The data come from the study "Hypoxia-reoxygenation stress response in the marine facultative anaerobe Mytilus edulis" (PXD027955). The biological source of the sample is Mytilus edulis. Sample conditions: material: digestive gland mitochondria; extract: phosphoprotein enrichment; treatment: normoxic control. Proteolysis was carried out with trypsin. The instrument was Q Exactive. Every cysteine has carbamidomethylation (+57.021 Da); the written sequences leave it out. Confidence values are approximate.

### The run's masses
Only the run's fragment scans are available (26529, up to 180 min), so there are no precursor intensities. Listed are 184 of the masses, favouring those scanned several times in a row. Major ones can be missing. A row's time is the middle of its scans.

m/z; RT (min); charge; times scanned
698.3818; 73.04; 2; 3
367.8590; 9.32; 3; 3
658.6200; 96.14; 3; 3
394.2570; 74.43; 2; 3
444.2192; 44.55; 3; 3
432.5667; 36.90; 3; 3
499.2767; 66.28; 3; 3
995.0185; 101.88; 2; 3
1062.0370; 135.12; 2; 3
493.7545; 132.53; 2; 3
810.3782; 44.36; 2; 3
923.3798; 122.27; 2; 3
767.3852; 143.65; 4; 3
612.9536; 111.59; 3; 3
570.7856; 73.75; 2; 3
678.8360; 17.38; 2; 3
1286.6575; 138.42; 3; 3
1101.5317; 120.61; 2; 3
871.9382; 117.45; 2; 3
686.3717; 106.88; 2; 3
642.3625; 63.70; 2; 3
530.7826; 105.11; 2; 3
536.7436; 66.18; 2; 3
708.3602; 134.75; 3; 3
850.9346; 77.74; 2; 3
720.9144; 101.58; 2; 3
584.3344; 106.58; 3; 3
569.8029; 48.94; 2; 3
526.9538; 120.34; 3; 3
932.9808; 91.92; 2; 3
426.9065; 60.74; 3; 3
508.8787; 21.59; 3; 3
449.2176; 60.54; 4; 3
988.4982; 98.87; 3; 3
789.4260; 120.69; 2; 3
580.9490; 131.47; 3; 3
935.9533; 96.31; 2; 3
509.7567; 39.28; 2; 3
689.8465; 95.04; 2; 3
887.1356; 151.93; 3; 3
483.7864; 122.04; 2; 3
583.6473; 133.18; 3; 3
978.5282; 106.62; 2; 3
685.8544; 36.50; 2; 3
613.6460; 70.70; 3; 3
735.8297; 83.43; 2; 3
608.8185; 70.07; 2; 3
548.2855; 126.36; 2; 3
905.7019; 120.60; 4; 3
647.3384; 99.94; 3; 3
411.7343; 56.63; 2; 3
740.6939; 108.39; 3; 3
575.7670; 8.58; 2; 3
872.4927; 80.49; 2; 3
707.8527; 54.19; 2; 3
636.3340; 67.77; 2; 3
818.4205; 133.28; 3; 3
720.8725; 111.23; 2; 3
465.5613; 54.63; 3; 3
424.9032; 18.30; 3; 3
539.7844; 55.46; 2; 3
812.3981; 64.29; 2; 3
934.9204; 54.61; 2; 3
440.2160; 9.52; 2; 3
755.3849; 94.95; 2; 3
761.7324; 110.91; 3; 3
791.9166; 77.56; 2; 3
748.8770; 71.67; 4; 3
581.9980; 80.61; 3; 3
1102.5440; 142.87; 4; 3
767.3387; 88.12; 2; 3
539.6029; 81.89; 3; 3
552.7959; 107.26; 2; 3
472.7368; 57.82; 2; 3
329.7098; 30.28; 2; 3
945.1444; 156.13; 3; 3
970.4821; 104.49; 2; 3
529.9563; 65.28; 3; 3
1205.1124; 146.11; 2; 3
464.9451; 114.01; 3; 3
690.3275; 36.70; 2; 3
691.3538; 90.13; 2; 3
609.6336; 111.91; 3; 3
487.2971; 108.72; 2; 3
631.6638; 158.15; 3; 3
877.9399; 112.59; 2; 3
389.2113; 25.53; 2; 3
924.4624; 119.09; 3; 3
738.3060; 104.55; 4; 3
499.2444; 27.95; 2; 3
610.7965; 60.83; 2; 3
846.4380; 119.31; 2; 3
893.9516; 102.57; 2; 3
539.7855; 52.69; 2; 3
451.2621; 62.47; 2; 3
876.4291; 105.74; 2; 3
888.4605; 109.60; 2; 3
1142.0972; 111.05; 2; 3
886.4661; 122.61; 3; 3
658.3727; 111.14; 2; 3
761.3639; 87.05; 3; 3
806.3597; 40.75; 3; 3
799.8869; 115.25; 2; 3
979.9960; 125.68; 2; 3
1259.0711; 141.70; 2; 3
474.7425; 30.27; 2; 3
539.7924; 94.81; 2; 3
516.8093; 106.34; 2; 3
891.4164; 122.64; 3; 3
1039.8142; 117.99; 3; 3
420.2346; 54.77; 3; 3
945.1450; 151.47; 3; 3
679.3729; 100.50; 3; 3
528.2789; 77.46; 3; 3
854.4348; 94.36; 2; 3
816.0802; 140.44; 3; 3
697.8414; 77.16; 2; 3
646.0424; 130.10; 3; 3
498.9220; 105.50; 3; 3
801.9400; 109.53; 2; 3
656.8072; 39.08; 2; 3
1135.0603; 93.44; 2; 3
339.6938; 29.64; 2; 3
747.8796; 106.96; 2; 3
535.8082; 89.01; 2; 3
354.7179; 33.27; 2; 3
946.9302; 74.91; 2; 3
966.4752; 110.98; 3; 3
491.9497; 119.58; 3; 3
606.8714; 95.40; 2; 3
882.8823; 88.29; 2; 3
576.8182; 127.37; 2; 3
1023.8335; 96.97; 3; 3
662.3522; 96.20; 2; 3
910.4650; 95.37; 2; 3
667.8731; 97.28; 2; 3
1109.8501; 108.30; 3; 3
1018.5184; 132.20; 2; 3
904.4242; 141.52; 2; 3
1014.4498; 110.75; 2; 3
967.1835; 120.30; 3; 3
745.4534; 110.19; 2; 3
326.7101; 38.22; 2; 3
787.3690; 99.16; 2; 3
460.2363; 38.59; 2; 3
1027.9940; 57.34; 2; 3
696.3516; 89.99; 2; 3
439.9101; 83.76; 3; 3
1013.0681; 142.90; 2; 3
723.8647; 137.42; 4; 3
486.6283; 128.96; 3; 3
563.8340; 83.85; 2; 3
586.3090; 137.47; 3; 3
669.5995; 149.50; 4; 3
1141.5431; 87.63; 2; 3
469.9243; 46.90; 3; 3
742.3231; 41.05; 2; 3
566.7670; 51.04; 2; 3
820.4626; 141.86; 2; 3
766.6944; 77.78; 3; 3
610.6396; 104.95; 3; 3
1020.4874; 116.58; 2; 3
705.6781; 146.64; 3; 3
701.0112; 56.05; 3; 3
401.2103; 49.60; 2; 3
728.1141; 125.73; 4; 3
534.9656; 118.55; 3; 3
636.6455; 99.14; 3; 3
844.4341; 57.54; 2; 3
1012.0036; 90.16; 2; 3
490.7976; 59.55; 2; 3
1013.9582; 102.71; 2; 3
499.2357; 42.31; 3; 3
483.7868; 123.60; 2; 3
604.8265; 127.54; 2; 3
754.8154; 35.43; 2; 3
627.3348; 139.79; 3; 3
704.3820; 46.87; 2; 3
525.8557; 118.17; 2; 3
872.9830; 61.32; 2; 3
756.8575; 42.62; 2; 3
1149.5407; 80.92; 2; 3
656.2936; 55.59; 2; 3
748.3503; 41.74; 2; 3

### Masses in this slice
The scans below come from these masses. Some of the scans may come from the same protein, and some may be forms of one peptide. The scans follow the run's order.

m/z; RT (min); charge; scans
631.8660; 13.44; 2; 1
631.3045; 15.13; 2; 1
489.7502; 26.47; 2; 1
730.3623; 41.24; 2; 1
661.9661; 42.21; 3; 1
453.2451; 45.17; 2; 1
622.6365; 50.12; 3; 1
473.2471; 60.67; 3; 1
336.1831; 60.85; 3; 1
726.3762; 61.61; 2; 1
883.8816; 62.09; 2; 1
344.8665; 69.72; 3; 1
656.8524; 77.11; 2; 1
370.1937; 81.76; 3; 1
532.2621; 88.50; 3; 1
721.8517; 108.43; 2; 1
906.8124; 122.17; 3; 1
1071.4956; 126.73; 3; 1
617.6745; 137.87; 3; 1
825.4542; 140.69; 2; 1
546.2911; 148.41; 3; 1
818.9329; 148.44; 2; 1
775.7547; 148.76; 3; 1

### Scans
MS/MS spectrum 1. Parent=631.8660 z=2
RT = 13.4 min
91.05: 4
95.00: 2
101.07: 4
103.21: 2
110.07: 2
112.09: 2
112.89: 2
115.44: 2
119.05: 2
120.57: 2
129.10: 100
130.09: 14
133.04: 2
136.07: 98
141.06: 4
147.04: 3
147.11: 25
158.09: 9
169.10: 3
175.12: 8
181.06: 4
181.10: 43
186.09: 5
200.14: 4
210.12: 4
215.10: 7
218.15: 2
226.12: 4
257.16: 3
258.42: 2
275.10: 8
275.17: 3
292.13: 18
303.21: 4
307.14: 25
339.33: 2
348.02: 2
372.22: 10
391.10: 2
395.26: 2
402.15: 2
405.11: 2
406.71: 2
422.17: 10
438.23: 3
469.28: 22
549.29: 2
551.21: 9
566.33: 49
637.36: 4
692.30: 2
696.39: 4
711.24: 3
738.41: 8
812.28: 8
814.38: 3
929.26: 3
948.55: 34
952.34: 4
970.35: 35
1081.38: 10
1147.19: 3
Peptide candidates:
  NAKPLTAPPPQK with an M+1 precursor - firm
Protein: Adk (MEDL_29459, A0A8S3S612)
Fragment matches: 147.11 y1; 275.17 y2; 372.22 y3; 469.28 y4; 566.33 y5; 637.36 y6; 738.41 y7; 948.55 y9; 186.09 b2; 696.39 b7; 129.10 y1-H2O; 130.09 y1-NH3; 549.29 y5-NH3; 158.09 a2; 101.07 immonium Q

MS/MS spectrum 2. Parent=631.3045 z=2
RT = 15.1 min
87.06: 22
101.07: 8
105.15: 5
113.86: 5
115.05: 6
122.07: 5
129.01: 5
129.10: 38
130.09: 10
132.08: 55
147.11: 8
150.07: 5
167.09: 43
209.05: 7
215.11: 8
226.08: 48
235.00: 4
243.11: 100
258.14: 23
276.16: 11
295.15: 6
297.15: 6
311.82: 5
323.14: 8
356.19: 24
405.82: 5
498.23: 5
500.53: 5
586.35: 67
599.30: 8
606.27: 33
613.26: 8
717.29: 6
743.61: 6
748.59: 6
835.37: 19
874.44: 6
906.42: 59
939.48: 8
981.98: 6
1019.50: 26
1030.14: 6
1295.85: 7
Peptide candidates:
  NQIATQGSADEK - firm
Protein: Adk (MEDL_29459, A0A8S3S612)
Fragment matches: 147.11 y1; 276.16 y2; 606.27 y6; 835.37 y8; 906.42 y9; 1019.50 y10; 243.11 b2; 356.19 b3; 129.10 y1-H2O; 130.09 y1-NH3; 258.14 y2-H2O; 226.08 b2-NH3; 87.06 a1; 215.11 a2; 101.07 immonium Q

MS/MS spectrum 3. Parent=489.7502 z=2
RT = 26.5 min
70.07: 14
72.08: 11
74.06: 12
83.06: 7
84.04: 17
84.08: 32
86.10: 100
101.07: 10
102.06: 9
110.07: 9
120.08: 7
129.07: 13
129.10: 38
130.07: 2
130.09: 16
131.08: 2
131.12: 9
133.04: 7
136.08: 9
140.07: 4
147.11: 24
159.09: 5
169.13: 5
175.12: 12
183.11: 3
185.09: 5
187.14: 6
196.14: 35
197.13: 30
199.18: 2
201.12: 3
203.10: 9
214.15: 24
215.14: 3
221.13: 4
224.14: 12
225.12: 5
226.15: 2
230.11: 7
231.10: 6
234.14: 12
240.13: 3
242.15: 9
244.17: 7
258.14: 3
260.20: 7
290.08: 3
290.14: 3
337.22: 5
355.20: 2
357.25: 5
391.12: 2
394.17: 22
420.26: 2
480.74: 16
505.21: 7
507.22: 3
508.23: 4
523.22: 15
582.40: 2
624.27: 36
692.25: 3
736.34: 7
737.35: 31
Peptide candidates:
  QILTECSK - firm
Protein: UFL1 (MEDL_50598, A0A8S3UB82)
Fragment matches: 147.11 y1; 234.14 y2; 394.17 y3; 523.22 y4; 624.27 y5; 737.35 y6; 242.15 b2; 129.10 y1-H2O; 130.09 y1-NH3; 505.21 y4-H2O; 224.14 b2-H2O; 225.12 b2-NH3; 337.22 b3-H2O; 101.07 a1; 214.15 a2; 480.74 p-H2O^2; 187.14 internal LT-CO; 197.13 internal LT-H2O; 203.10 internal TE-CO; 215.14 internal LT; 231.10 internal TE; 290.08 internal EC; 74.06 immonium T; 84.04 immonium E-H2O; 84.08 immonium K-NH3; 86.10 immonium L/I; 102.06 immonium E; 133.04 immonium C(cam)

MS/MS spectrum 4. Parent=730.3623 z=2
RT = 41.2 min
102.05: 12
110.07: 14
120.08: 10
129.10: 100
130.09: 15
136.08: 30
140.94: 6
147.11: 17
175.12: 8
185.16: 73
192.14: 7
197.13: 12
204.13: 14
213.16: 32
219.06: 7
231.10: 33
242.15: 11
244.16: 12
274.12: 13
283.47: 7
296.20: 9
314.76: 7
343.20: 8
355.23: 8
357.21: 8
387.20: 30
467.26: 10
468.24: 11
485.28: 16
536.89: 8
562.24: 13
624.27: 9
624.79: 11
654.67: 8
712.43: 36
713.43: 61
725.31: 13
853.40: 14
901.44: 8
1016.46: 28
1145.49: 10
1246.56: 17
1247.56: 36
Peptide candidates:
  VITEYKYNEDGK with an M+1 precursor - firm
Protein: Eukaryotic translation initiation factor 3 subunit G (MEDL_42661, A0A8S3T8U1)
Fragment matches: 147.11 y1; 204.13 y2; 562.24 y5; 725.31 y6; 853.40 y7; 1016.46 y8; 1246.56 y10; 213.16 b2; 129.10 y1-H2O; 130.09 y1-NH3; 296.20 b3-H2O; 185.16 a2; 102.05 immonium E; 136.08 immonium Y; 1247.56 y10 iso1

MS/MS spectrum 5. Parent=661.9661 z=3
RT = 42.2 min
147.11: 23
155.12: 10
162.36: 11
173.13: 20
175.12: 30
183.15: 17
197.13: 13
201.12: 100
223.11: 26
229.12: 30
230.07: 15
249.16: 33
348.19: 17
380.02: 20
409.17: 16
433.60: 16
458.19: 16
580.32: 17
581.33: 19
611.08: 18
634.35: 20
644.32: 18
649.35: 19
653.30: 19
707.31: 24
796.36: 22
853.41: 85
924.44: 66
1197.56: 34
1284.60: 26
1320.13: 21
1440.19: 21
Peptide candidates:
  VENDIESGSEAGTDNYRK - firm
Protein: Mitochondria-eating protein (MEDL_42655, A0A8S3TFI4)
Fragment matches: 147.11 y1; 580.32 y4; 853.41 y7; 924.44 y8; 1197.56 y11; 1284.60 y12; 707.31 y13^2; 229.12 b2; 458.19 b4; 201.12 a2; 230.07 internal ND

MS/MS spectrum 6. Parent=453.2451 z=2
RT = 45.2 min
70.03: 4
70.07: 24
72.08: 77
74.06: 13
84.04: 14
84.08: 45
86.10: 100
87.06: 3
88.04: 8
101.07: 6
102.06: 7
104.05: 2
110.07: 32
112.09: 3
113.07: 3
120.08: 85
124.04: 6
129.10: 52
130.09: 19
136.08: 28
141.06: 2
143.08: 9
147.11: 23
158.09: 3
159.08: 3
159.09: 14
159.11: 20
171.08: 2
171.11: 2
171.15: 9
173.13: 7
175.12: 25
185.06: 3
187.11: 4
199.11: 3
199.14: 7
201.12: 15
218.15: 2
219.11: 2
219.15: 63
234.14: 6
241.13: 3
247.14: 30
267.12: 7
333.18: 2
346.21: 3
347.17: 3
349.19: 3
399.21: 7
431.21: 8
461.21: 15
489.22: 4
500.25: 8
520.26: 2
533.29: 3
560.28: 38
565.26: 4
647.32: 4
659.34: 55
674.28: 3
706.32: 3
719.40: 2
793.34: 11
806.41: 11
Peptide candidates:
  VFVVNGDR - firm
Protein: Adk (MEDL_29459, A0A8S3S612)
Fragment matches: 175.12 y1; 347.17 y3; 461.21 y4; 560.28 y5; 659.34 y6; 806.41 y7; 247.14 b2; 346.21 b3; 158.09 y1-NH3; 219.15 a2; 171.15 internal VV-CO; 199.14 internal VV; 72.08 immonium V; 87.06 immonium N; 88.04 immonium D; 112.09 immonium R-NH3; 120.08 immonium F

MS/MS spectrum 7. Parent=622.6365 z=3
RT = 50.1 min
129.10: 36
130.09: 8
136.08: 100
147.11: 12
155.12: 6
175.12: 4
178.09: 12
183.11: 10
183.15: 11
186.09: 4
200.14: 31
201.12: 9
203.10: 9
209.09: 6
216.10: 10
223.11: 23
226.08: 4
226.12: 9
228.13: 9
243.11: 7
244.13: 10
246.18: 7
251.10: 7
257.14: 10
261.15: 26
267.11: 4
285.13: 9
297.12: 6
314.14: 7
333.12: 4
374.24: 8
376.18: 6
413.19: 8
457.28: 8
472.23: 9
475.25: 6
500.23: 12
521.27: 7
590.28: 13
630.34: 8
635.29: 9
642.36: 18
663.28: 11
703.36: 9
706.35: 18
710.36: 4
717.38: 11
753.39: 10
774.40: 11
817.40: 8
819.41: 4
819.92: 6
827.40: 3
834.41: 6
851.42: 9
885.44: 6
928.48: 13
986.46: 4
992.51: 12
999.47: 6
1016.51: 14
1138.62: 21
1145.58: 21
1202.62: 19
Peptide candidates:
  YSQFHPLSAQGQM[Oxidation]INK with an M+1 precursor - firm
Protein: RP-L24 (MEDL_34809, A0A8S3SKS2)
Fragment matches: 147.11 y1; 261.15 y2; 374.24 y3; 521.27 y4; 706.35 y6; 834.41 y7; 1202.62 y11; 851.42 y15^2; 251.10 b2; 663.28 b5; 129.10 y1-H2O; 130.09 y1-NH3; 244.13 y2-NH3; 457.28 y4-CH4SO; 642.36 y6-CH4SO; 928.48 y9-CH4SO; 1138.62 y11-CH4SO; 223.11 a2; 635.29 a5; 314.14 internal QGQ; 333.12 internal GQM[Oxidation]; 413.19 internal QFH; 136.08 immonium Y

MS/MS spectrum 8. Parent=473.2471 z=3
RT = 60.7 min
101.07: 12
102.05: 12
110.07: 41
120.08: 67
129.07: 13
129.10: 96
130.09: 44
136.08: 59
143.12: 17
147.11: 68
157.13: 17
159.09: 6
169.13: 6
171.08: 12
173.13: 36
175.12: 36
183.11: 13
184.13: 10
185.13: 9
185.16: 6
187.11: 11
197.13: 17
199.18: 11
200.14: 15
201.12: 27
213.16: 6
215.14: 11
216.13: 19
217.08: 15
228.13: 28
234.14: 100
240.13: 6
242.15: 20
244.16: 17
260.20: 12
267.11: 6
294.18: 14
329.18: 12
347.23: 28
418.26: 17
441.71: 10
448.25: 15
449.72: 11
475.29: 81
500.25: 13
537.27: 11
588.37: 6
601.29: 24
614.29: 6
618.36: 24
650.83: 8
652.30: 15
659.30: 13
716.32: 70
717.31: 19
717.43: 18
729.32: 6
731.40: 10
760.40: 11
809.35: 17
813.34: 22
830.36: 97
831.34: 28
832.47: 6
Peptide candidates:
  TDRIDDNLGAISK - firm
Protein: Adk (MEDL_29459, A0A8S3S612)
Fragment matches: 147.11 y1; 234.14 y2; 347.23 y3; 418.26 y4; 475.29 y5; 588.37 y6; 217.08 b2; 601.29 b5; 716.32 b6; 830.36 b7; 129.10 y1-H2O; 130.09 y1-NH3; 216.13 y2-H2O; 201.12 y4-NH3^2; 813.34 b7-NH3; 101.07 internal GA-CO; 129.07 internal GA; 157.13 internal AI-CO; 185.13 internal AI; 200.14 internal NL-CO; 228.13 internal NL; 242.15 internal LGA; 329.18 internal GAIS; 500.25 internal DRID

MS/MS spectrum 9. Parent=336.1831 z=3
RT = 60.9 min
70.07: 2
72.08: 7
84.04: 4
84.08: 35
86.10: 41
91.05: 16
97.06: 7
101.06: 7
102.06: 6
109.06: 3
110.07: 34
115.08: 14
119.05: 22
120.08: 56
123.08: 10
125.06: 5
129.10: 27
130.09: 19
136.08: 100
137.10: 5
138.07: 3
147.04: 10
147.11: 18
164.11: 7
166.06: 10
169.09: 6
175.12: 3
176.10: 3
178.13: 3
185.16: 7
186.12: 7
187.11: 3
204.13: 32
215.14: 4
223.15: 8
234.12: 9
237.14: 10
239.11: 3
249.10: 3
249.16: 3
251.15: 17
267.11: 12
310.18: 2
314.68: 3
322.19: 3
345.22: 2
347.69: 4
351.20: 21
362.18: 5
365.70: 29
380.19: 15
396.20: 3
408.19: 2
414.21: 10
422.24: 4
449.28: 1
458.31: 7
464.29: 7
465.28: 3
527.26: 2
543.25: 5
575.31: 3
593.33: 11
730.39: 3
Peptide candidates:
  YLHEIFGK - firm
Protein: Steroid 21-hydroxylase (MEDL_43517, A0A8S3THV2)
Fragment matches: 147.11 y1; 204.13 y2; 351.20 y3; 176.10 y3^2; 464.29 y4; 593.33 y5; 730.39 y6; 365.70 y6^2; 422.24 y7^2; 414.21 b3; 543.25 b4; 129.10 y1-H2O; 130.09 y1-NH3; 186.12 y2-H2O; 187.11 y2-NH3; 575.31 y5-H2O; 396.20 b3-H2O; 249.16 a2; 223.15 internal LH-CO; 239.11 internal HE-CO; 249.10 internal HE-H2O; 251.15 internal LH; 267.11 internal HE; 362.18 internal LHE-H2O; 380.19 internal LHE; 527.26 internal HEIF; 84.04 immonium E-H2O; 84.08 immonium K-NH3; 86.10 immonium L/I; 102.06 immonium E; 110.07 immonium H; 120.08 immonium F; 136.08 immonium Y

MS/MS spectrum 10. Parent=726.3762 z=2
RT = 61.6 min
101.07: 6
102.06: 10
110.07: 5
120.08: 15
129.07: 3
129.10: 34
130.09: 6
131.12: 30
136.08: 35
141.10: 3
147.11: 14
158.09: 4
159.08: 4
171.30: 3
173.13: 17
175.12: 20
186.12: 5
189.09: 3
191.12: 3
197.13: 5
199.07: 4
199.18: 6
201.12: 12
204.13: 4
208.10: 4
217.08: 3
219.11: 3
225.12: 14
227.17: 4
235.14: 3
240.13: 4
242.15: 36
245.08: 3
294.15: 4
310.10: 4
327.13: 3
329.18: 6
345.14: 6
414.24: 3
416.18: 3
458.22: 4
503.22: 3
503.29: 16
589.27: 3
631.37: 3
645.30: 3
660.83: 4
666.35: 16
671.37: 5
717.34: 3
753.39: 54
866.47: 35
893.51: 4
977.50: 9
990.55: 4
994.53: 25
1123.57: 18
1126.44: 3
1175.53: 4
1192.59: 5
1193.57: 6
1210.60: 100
Peptide candidates:
  LQSEQLSYSQIR - firm
Protein: SLC25A39_40 (MEDL_23363, A0A8S3RIJ5)
Fragment matches: 175.12 y1; 503.29 y4; 666.35 y5; 753.39 y6; 866.47 y7; 994.53 y8; 1123.57 y9; 1210.60 y10; 242.15 b2; 329.18 b3; 458.22 b4; 158.09 y1-NH3; 977.50 y8-NH3; 1192.59 y10-H2O; 1193.57 y10-NH3; 660.83 y11-H2O^2; 225.12 b2-NH3; 173.13 internal LS-CO; 189.09 internal SE-CO; 199.07 internal SE-H2O; 201.12 internal LS; 217.08 internal SE; 327.13 internal QSE-H2O; 345.14 internal QSE; 101.07 immonium Q; 102.06 immonium E; 136.08 immonium Y

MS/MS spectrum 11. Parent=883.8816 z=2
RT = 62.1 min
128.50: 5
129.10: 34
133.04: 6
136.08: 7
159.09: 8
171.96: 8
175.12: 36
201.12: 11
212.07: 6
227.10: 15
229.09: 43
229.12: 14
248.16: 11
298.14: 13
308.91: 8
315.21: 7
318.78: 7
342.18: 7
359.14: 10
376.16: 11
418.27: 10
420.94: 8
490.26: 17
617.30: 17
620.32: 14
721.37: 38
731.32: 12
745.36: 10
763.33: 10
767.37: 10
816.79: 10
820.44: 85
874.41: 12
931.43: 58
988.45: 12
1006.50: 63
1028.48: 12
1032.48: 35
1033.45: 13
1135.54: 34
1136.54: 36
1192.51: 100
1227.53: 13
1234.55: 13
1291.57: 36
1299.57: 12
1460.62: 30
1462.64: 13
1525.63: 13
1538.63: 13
Peptide candidates:
  EVSCVCTWQNQEAR - firm
Protein: Beta-2-syntrophin,Beta-1-syntrophin,Alpha-1-syntr ophin (MEDL_50874, A0A8S3U8F3)
Fragment matches: 175.12 y1; 617.30 y5; 745.36 y6; 931.43 y7; 1032.48 y8; 1192.51 y9; 1291.57 y10; 1538.63 y12; 229.12 b2; 298.14 b3-H2O; 201.12 a2; 133.04 immonium C(cam); 159.09 immonium W

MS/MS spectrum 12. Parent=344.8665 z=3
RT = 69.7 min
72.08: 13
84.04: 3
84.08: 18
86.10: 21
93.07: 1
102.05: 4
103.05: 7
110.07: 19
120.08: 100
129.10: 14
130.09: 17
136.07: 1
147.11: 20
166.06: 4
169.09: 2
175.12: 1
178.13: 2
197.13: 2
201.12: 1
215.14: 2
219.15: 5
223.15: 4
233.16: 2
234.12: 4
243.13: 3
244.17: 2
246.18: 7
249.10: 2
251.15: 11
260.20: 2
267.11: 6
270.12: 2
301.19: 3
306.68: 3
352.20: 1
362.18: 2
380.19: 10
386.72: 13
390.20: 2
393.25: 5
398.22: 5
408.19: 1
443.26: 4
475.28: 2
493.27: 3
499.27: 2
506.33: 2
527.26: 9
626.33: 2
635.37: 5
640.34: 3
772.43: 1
Peptide candidates:
  FLHEIFVK - firm
Protein: a variant or close relative of Steroid 21-hydroxylase (MEDL_43517, A0A8S3THV2)
Fragment matches: 147.11 y1; 246.18 y2; 393.25 y3; 197.13 y3^2; 506.33 y4; 635.37 y5; 772.43 y6; 386.72 y6^2; 443.26 y7^2; 398.22 b3; 527.26 b4; 640.34 b5; 129.10 y1-H2O; 130.09 y1-NH3; 233.16 a2; 499.27 a4; 215.14 internal EI-CO; 223.15 internal LH-CO; 243.13 internal EI; 249.10 internal HE-H2O; 251.15 internal LH; 267.11 internal HE; 362.18 internal LHE-H2O; 380.19 internal LHE; 390.20 internal EIF; 493.27 internal LHEI; 72.08 immonium V; 84.04 immonium E-H2O; 84.08 immonium K-NH3; 86.10 immonium L/I; 102.05 immonium E; 110.07 immonium H; 120.08 immonium F

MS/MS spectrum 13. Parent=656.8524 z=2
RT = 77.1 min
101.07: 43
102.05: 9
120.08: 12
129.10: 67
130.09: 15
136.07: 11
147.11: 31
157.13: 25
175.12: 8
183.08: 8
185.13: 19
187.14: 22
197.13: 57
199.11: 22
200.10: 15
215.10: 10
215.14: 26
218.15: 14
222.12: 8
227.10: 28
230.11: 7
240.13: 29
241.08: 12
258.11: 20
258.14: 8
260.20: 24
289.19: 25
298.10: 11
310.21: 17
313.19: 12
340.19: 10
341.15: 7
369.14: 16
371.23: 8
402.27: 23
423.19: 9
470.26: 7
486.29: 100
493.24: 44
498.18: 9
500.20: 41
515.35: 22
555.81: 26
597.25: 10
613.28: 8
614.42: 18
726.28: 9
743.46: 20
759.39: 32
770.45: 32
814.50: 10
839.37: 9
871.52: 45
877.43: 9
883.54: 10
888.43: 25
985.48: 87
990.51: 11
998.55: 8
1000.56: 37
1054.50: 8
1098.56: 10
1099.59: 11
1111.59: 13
Peptide candidates:
  ITLPEGTDPELK - firm
Protein: Steroid 21-hydroxylase (MEDL_43517, A0A8S3THV2)
Fragment matches: 147.11 y1; 260.20 y2; 486.29 y4; 759.39 y7; 888.43 y8; 985.48 y9; 493.24 y9^2; 1098.56 y10; 215.14 b2; 129.10 y1-H2O; 130.09 y1-NH3; 371.23 y3-H2O; 197.13 b2-H2O; 310.21 b3-H2O; 187.14 a2; 340.19 internal LPE; 500.20 internal PEGTD; 597.25 internal PEGTDP; 102.05 immonium E

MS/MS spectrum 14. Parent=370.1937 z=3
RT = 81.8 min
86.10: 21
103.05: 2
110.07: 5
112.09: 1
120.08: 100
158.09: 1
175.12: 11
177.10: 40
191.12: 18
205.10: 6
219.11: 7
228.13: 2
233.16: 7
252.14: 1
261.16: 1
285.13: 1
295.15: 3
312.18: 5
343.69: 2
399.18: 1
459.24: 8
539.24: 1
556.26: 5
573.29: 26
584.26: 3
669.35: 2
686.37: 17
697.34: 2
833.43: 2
Peptide candidates:
  GFAFINFHR - firm
Protein: Eukaryotic translation initiation factor 3 subunit G (MEDL_42661, A0A8S3T8U1)
Fragment matches: 175.12 y1; 312.18 y2; 459.24 y3; 573.29 y4; 686.37 y5; 343.69 y5^2; 833.43 y6; 205.10 b2; 158.09 y1-NH3; 295.15 y2-NH3; 556.26 y4-NH3; 669.35 y5-NH3; 177.10 a2; 191.12 internal FA-CO; 219.11 internal FA; 228.13 internal IN; 233.16 internal FI-CO; 261.16 internal FI; 285.13 internal FH; 399.18 internal NFH; 86.10 immonium L/I; 110.07 immonium H; 112.09 immonium R-NH3; 120.08 immonium F

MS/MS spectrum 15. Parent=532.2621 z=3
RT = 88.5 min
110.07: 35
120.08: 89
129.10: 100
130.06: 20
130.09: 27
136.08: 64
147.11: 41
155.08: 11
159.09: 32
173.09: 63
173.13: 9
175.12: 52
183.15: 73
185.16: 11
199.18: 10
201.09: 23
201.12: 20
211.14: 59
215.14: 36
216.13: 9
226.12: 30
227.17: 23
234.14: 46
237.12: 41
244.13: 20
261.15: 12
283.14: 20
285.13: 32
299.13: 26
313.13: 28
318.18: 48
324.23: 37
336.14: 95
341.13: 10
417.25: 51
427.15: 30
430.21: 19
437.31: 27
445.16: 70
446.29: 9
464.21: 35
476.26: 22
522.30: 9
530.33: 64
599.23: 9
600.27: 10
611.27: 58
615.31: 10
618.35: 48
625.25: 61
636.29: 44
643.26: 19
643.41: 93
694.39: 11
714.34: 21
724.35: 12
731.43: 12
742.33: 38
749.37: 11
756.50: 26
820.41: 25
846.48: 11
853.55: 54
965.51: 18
Peptide candidates:
  AEDKWSM[Oxidation]IGDLVSK - firm
Protein: Adk (MEDL_29459, A0A8S3S612)
Fragment matches: 147.11 y1; 234.14 y2; 446.29 y4; 618.35 y6; 731.43 y7; 965.51 y9; 201.09 b2; 129.10 y1-H2O; 130.09 y1-NH3; 216.13 y2-H2O; 215.14 y4-NH3^2; 173.09 a2; 159.09 immonium W

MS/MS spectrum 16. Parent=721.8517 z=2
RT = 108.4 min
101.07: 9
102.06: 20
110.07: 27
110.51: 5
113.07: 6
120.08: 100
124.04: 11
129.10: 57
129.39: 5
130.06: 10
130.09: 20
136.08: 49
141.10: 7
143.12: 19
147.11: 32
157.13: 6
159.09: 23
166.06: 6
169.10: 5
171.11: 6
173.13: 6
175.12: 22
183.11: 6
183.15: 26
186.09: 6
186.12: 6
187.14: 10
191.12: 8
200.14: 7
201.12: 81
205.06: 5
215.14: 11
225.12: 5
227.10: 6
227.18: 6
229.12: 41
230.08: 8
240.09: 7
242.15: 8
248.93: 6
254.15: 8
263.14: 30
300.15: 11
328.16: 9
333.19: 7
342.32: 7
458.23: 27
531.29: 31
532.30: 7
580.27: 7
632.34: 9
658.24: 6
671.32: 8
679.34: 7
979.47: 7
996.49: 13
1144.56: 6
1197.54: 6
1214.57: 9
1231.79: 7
Peptide candidates:
  DIAFSNYTPTWK - firm
Protein: a variant or close relative of Steroid 21-hydroxylase (MEDL_43517, A0A8S3THV2)
Fragment matches: 147.11 y1; 333.19 y2; 531.29 y4; 632.34 y5; 996.49 y8; 1214.57 y10; 229.12 b2; 300.15 b3; 129.10 y1-H2O; 130.09 y1-NH3; 1197.54 y10-NH3; 201.12 a2; 120.08 immonium F; 136.08 immonium Y; 159.09 immonium W

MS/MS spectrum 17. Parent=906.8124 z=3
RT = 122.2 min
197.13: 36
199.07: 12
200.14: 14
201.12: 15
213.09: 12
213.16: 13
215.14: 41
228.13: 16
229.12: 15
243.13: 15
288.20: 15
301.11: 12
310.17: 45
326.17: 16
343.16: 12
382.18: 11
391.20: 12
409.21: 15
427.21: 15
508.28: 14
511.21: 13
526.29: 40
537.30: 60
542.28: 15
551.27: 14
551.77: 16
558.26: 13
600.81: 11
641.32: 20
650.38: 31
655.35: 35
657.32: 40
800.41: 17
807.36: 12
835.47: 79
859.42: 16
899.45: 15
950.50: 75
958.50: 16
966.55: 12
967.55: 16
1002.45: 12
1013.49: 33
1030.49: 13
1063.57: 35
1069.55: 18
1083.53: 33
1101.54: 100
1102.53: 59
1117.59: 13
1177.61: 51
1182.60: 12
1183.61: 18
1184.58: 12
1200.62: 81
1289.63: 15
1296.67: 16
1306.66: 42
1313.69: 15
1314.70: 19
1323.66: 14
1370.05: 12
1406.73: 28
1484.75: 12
Peptide candidates: no reliable match

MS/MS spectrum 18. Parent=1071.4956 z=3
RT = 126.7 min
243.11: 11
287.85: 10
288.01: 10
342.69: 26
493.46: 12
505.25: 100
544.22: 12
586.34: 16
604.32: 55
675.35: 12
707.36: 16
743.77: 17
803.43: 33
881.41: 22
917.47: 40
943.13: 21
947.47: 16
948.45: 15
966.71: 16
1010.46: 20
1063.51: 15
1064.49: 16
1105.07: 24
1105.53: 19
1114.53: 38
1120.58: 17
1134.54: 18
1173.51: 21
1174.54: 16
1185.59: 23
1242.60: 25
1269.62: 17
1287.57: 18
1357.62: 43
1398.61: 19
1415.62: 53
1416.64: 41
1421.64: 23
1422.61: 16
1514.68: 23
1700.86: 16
Peptide candidates: unassigned

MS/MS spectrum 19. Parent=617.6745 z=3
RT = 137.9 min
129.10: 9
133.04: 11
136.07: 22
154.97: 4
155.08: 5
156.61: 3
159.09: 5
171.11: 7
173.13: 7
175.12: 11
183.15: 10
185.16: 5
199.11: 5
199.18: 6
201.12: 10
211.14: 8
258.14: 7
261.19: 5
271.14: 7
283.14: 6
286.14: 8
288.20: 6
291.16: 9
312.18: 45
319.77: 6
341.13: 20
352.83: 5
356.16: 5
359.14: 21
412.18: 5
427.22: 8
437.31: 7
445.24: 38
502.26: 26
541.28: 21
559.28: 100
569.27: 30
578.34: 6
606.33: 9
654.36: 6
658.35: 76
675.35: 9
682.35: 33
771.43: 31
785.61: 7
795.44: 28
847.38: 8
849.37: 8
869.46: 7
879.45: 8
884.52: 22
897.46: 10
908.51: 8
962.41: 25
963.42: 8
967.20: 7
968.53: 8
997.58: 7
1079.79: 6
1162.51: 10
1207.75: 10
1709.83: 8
Peptide candidates:
  DGLPTCPIILIVGGPGSGK - firm
Protein: Adk (MEDL_29459, A0A8S3S612)
Fragment matches: 291.16 y3; 445.24 y5; 502.26 y6; 559.28 y7; 658.35 y8; 771.43 y9; 884.52 y10; 1207.75 y13; 286.14 b3; 129.10 y1-H2O; 427.22 y5-H2O; 541.28 y7-H2O; 271.14 y7-H2O^2; 258.14 a3; 155.08 internal GP; 171.11 internal GL; 183.15 internal LP-CO; 199.11 internal PT; 211.14 internal LP; 341.13 internal PTC-H2O; 359.14 internal PTC; 437.31 internal PIIL; 569.27 internal PTCPI; 682.35 internal PTCPII; 133.04 immonium C(cam)

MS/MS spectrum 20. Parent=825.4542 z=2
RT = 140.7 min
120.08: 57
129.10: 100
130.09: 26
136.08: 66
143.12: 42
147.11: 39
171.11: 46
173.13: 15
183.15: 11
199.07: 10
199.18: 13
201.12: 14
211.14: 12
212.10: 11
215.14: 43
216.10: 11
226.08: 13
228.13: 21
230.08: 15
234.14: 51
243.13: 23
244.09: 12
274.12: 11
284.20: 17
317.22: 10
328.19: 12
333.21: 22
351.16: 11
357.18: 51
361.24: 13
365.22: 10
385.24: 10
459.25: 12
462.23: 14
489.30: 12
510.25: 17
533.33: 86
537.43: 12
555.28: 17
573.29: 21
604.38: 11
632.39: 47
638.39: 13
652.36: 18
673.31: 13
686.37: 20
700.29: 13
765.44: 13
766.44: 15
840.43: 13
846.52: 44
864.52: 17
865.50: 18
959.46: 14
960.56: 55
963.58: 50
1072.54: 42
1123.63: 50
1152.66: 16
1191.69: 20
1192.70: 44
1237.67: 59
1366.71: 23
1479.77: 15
Peptide candidates:
  GLLENYNTIVSLVSK - good
Protein: DCTN3 (MEDL_37441, A0A8S3SUE6)
Fragment matches: 147.11 y1; 234.14 y2; 333.21 y3; 533.33 y5; 632.39 y6; 846.52 y8; 960.56 y9; 1123.63 y10; 1237.67 y11; 1366.71 y12; 171.11 b2; 284.20 b3; 129.10 y1-H2O; 130.09 y1-NH3; 510.25 b5-NH3; 673.31 b6-NH3; 143.12 a2; 173.13 internal SL-CO; 201.12 internal SL; 215.14 internal TI; 216.10 internal NT; 226.08 internal EN-H2O; 243.13 internal LE; 244.09 internal EN; 357.18 internal LEN; 136.08 immonium Y

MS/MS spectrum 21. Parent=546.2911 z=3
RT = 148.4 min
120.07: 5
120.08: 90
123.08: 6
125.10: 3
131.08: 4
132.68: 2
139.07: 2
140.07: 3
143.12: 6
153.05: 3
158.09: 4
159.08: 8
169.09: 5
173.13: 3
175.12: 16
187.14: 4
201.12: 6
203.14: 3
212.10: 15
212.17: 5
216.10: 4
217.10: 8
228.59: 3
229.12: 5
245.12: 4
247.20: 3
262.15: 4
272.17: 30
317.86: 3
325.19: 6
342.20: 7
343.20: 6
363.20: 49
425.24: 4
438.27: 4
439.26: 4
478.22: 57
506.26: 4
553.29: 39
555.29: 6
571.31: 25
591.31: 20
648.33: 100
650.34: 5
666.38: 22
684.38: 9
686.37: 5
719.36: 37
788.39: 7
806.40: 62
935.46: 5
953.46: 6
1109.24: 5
Peptide candidates:
  QTILDIFSAGIDTSR - firm
Protein: Steroid 21-hydroxylase (MEDL_43517, A0A8S3THV2)
Fragment matches: 175.12 y1; 262.15 y2; 363.20 y3; 478.22 y4; 591.31 y5; 648.33 y6; 719.36 y7; 806.40 y8; 953.46 y9; 343.20 b3; 571.31 b5; 684.38 b6; 158.09 y1-NH3; 245.12 y2-NH3; 788.39 y8-H2O; 935.46 y9-H2O; 212.10 b2-H2O; 325.19 b3-H2O; 438.27 b4-H2O; 439.26 b4-NH3; 553.29 b5-H2O; 666.38 b6-H2O; 131.08 internal SA-CO; 159.08 internal SA; 201.12 internal LD-CO; 216.10 internal SAG; 229.12 internal LD; 342.20 internal ILD; 120.08 immonium F

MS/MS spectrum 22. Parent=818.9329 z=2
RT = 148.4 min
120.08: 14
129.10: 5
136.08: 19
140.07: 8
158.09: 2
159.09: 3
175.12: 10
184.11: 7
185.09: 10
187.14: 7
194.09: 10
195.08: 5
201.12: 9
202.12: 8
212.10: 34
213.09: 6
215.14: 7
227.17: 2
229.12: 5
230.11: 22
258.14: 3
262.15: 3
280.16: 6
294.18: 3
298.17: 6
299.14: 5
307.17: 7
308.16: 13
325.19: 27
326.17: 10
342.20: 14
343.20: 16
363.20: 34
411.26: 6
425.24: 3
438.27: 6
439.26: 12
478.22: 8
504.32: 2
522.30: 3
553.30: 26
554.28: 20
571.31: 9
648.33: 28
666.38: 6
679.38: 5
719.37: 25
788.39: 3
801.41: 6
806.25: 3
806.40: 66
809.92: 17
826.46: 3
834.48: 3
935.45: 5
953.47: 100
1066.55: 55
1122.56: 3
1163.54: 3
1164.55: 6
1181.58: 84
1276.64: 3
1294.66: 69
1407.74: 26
Same neutral mass as scan 21, in a different charge state and at about the same time. Recurring here: scan 21's y1, y2, y3, y4, y6, y7, y8 and y9.
Peptide candidates:
  QTILDIFSAGIDTSR - firm
Protein: Steroid 21-hydroxylase (MEDL_43517, A0A8S3THV2)
Fragment matches: 175.12 y1; 262.15 y2; 363.20 y3; 478.22 y4; 648.33 y6; 719.37 y7; 806.40 y8; 953.47 y9; 1066.55 y10; 1181.58 y11; 1294.66 y12; 1407.74 y13; 230.11 b2; 343.20 b3; 571.31 b5; 158.09 y1-NH3; 788.39 y8-H2O; 935.45 y9-H2O; 1164.55 y11-NH3; 212.10 b2-H2O; 213.09 b2-NH3; 325.19 b3-H2O; 326.17 b3-NH3; 438.27 b4-H2O; 439.26 b4-NH3; 553.30 b5-H2O; 554.28 b5-NH3; 666.38 b6-H2O; 202.12 a2; 809.92 p-H2O^2; 187.14 internal TI-CO; 201.12 internal LD-CO; 215.14 internal TI; 227.17 internal IL; 229.12 internal LD; 342.20 internal ILD; 120.08 immonium F

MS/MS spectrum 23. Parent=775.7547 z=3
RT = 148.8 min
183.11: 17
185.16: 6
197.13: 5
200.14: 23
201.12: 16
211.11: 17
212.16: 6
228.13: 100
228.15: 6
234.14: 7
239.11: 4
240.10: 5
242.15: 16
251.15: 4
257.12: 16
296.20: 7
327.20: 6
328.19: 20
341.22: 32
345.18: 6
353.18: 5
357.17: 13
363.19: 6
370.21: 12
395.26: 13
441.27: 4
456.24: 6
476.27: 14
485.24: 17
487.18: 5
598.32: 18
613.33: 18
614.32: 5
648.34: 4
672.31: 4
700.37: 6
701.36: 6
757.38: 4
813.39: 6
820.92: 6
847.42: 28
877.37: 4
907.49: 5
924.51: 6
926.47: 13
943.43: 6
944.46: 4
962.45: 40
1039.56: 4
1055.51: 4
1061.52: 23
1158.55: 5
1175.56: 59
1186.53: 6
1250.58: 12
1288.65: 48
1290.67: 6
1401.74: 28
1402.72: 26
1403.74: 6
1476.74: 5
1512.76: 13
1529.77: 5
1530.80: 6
Peptide candidates:
  INLVDLQQLLNVDFSHIESK - firm
Protein: UFL1 (MEDL_50598, A0A8S3UB82)
Fragment matches: 234.14 y2; 363.19 y3; 476.27 y4; 613.33 y5; 700.37 y6; 847.42 y7; 962.45 y8; 1061.52 y9; 1175.56 y10; 1288.65 y11; 1401.74 y12; 701.36 y12^2; 1529.77 y13; 228.13 b2; 341.22 b3; 924.51 b8; 345.18 y3-H2O; 944.46 y8-H2O; 1158.55 y10-NH3; 1512.76 y13-NH3; 820.92 y14-NH3^2; 211.11 b2-NH3; 907.49 b8-NH3; 200.14 a2; 242.15 internal LQ; 251.15 internal HI; 257.12 internal QQ; 327.20 internal NLV; 328.19 internal LVD; 357.17 internal DLQ; 370.21 internal LQQ; 441.27 internal LVDL; 456.24 internal VDLQ; 485.24 internal DLQQ

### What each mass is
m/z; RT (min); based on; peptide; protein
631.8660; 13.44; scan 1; NAKPLTAPPPQK with an M+1 precursor; Adk (A0A8S3S612)
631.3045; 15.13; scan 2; NQIATQGSADEK; Adk (A0A8S3S612)
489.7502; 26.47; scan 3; QILTECSK; UFL1 (A0A8S3UB82)
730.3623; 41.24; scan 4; VITEYKYNEDGK with an M+1 precursor; Eukaryotic translation initiation factor 3 subunit G (A0A8S3T8U1)
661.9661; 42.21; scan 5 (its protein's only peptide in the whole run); VENDIESGSEAGTDNYRK; Mitochondria-eating protein (A0A8S3TFI4) (rests on one peptide)
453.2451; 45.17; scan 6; VFVVNGDR; Adk (A0A8S3S612)
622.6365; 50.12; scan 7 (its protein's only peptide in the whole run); YSQFHPLSAQGQM[Oxidation]INK with an M+1 precursor; RP-L24 (A0A8S3SKS2) (rests on one peptide)
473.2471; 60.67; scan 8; TDRIDDNLGAISK; Adk (A0A8S3S612)
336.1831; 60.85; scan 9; YLHEIFGK; Steroid 21-hydroxylase (A0A8S3THV2)
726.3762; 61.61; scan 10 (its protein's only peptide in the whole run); LQSEQLSYSQIR; SLC25A39_40 (A0A8S3RIJ5) (rests on one peptide)
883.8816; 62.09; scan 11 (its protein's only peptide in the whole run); EVSCVCTWQNQEAR; Beta-2-syntrophin,Beta-1-syntrophin,Alpha-1-syntr ophin (A0A8S3U8F3) (rests on one peptide)
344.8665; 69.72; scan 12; FLHEIFVK; a variant or close relative of Steroid 21-hydroxylase (A0A8S3THV2)
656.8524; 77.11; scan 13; ITLPEGTDPELK; Steroid 21-hydroxylase (A0A8S3THV2)
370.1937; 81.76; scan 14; GFAFINFHR; Eukaryotic translation initiation factor 3 subunit G (A0A8S3T8U1)
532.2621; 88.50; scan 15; AEDKWSM[Oxidation]IGDLVSK; Adk (A0A8S3S612)
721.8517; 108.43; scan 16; DIAFSNYTPTWK; a variant or close relative of Steroid 21-hydroxylase (A0A8S3THV2)
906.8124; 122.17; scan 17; unknown; -
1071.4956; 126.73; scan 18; unknown; -
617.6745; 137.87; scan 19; DGLPTCPIILIVGGPGSGK; Adk (A0A8S3S612)
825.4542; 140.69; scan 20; GLLENYNTIVSLVSK; DCTN3 (A0A8S3SUE6)
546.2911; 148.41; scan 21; QTILDIFSAGIDTSR; Steroid 21-hydroxylase (A0A8S3THV2)
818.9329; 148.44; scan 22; QTILDIFSAGIDTSR; Steroid 21-hydroxylase (A0A8S3THV2)
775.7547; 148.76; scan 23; INLVDLQQLLNVDFSHIESK; UFL1 (A0A8S3UB82)

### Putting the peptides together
- Scans 1, 2, 6, 8, 15 and 19: 6 peptides of Adk (MEDL_29459, A0A8S3S612). These scans cover residues 208-221, 293-305, 327-334, 359-370, 417-435 and 460-471 of its 845 residues.
- Scans 3 and 23: 2 peptides of UFL1 (MEDL_50598, A0A8S3UB82). These scans cover residues 76-95 and 339-346 of its 733 residues.
- Scans 4 and 14: 2 peptides of Eukaryotic translation initiation factor 3 subunit G (MEDL_42661, A0A8S3T8U1). These scans cover residues 40-51 and 255-263 of its 295 residues.
- Scans 9, 12, 13, 16, 21 and 22: 5 peptides of Steroid 21-hydroxylase (MEDL_43517, A0A8S3THV2) or of its close relatives.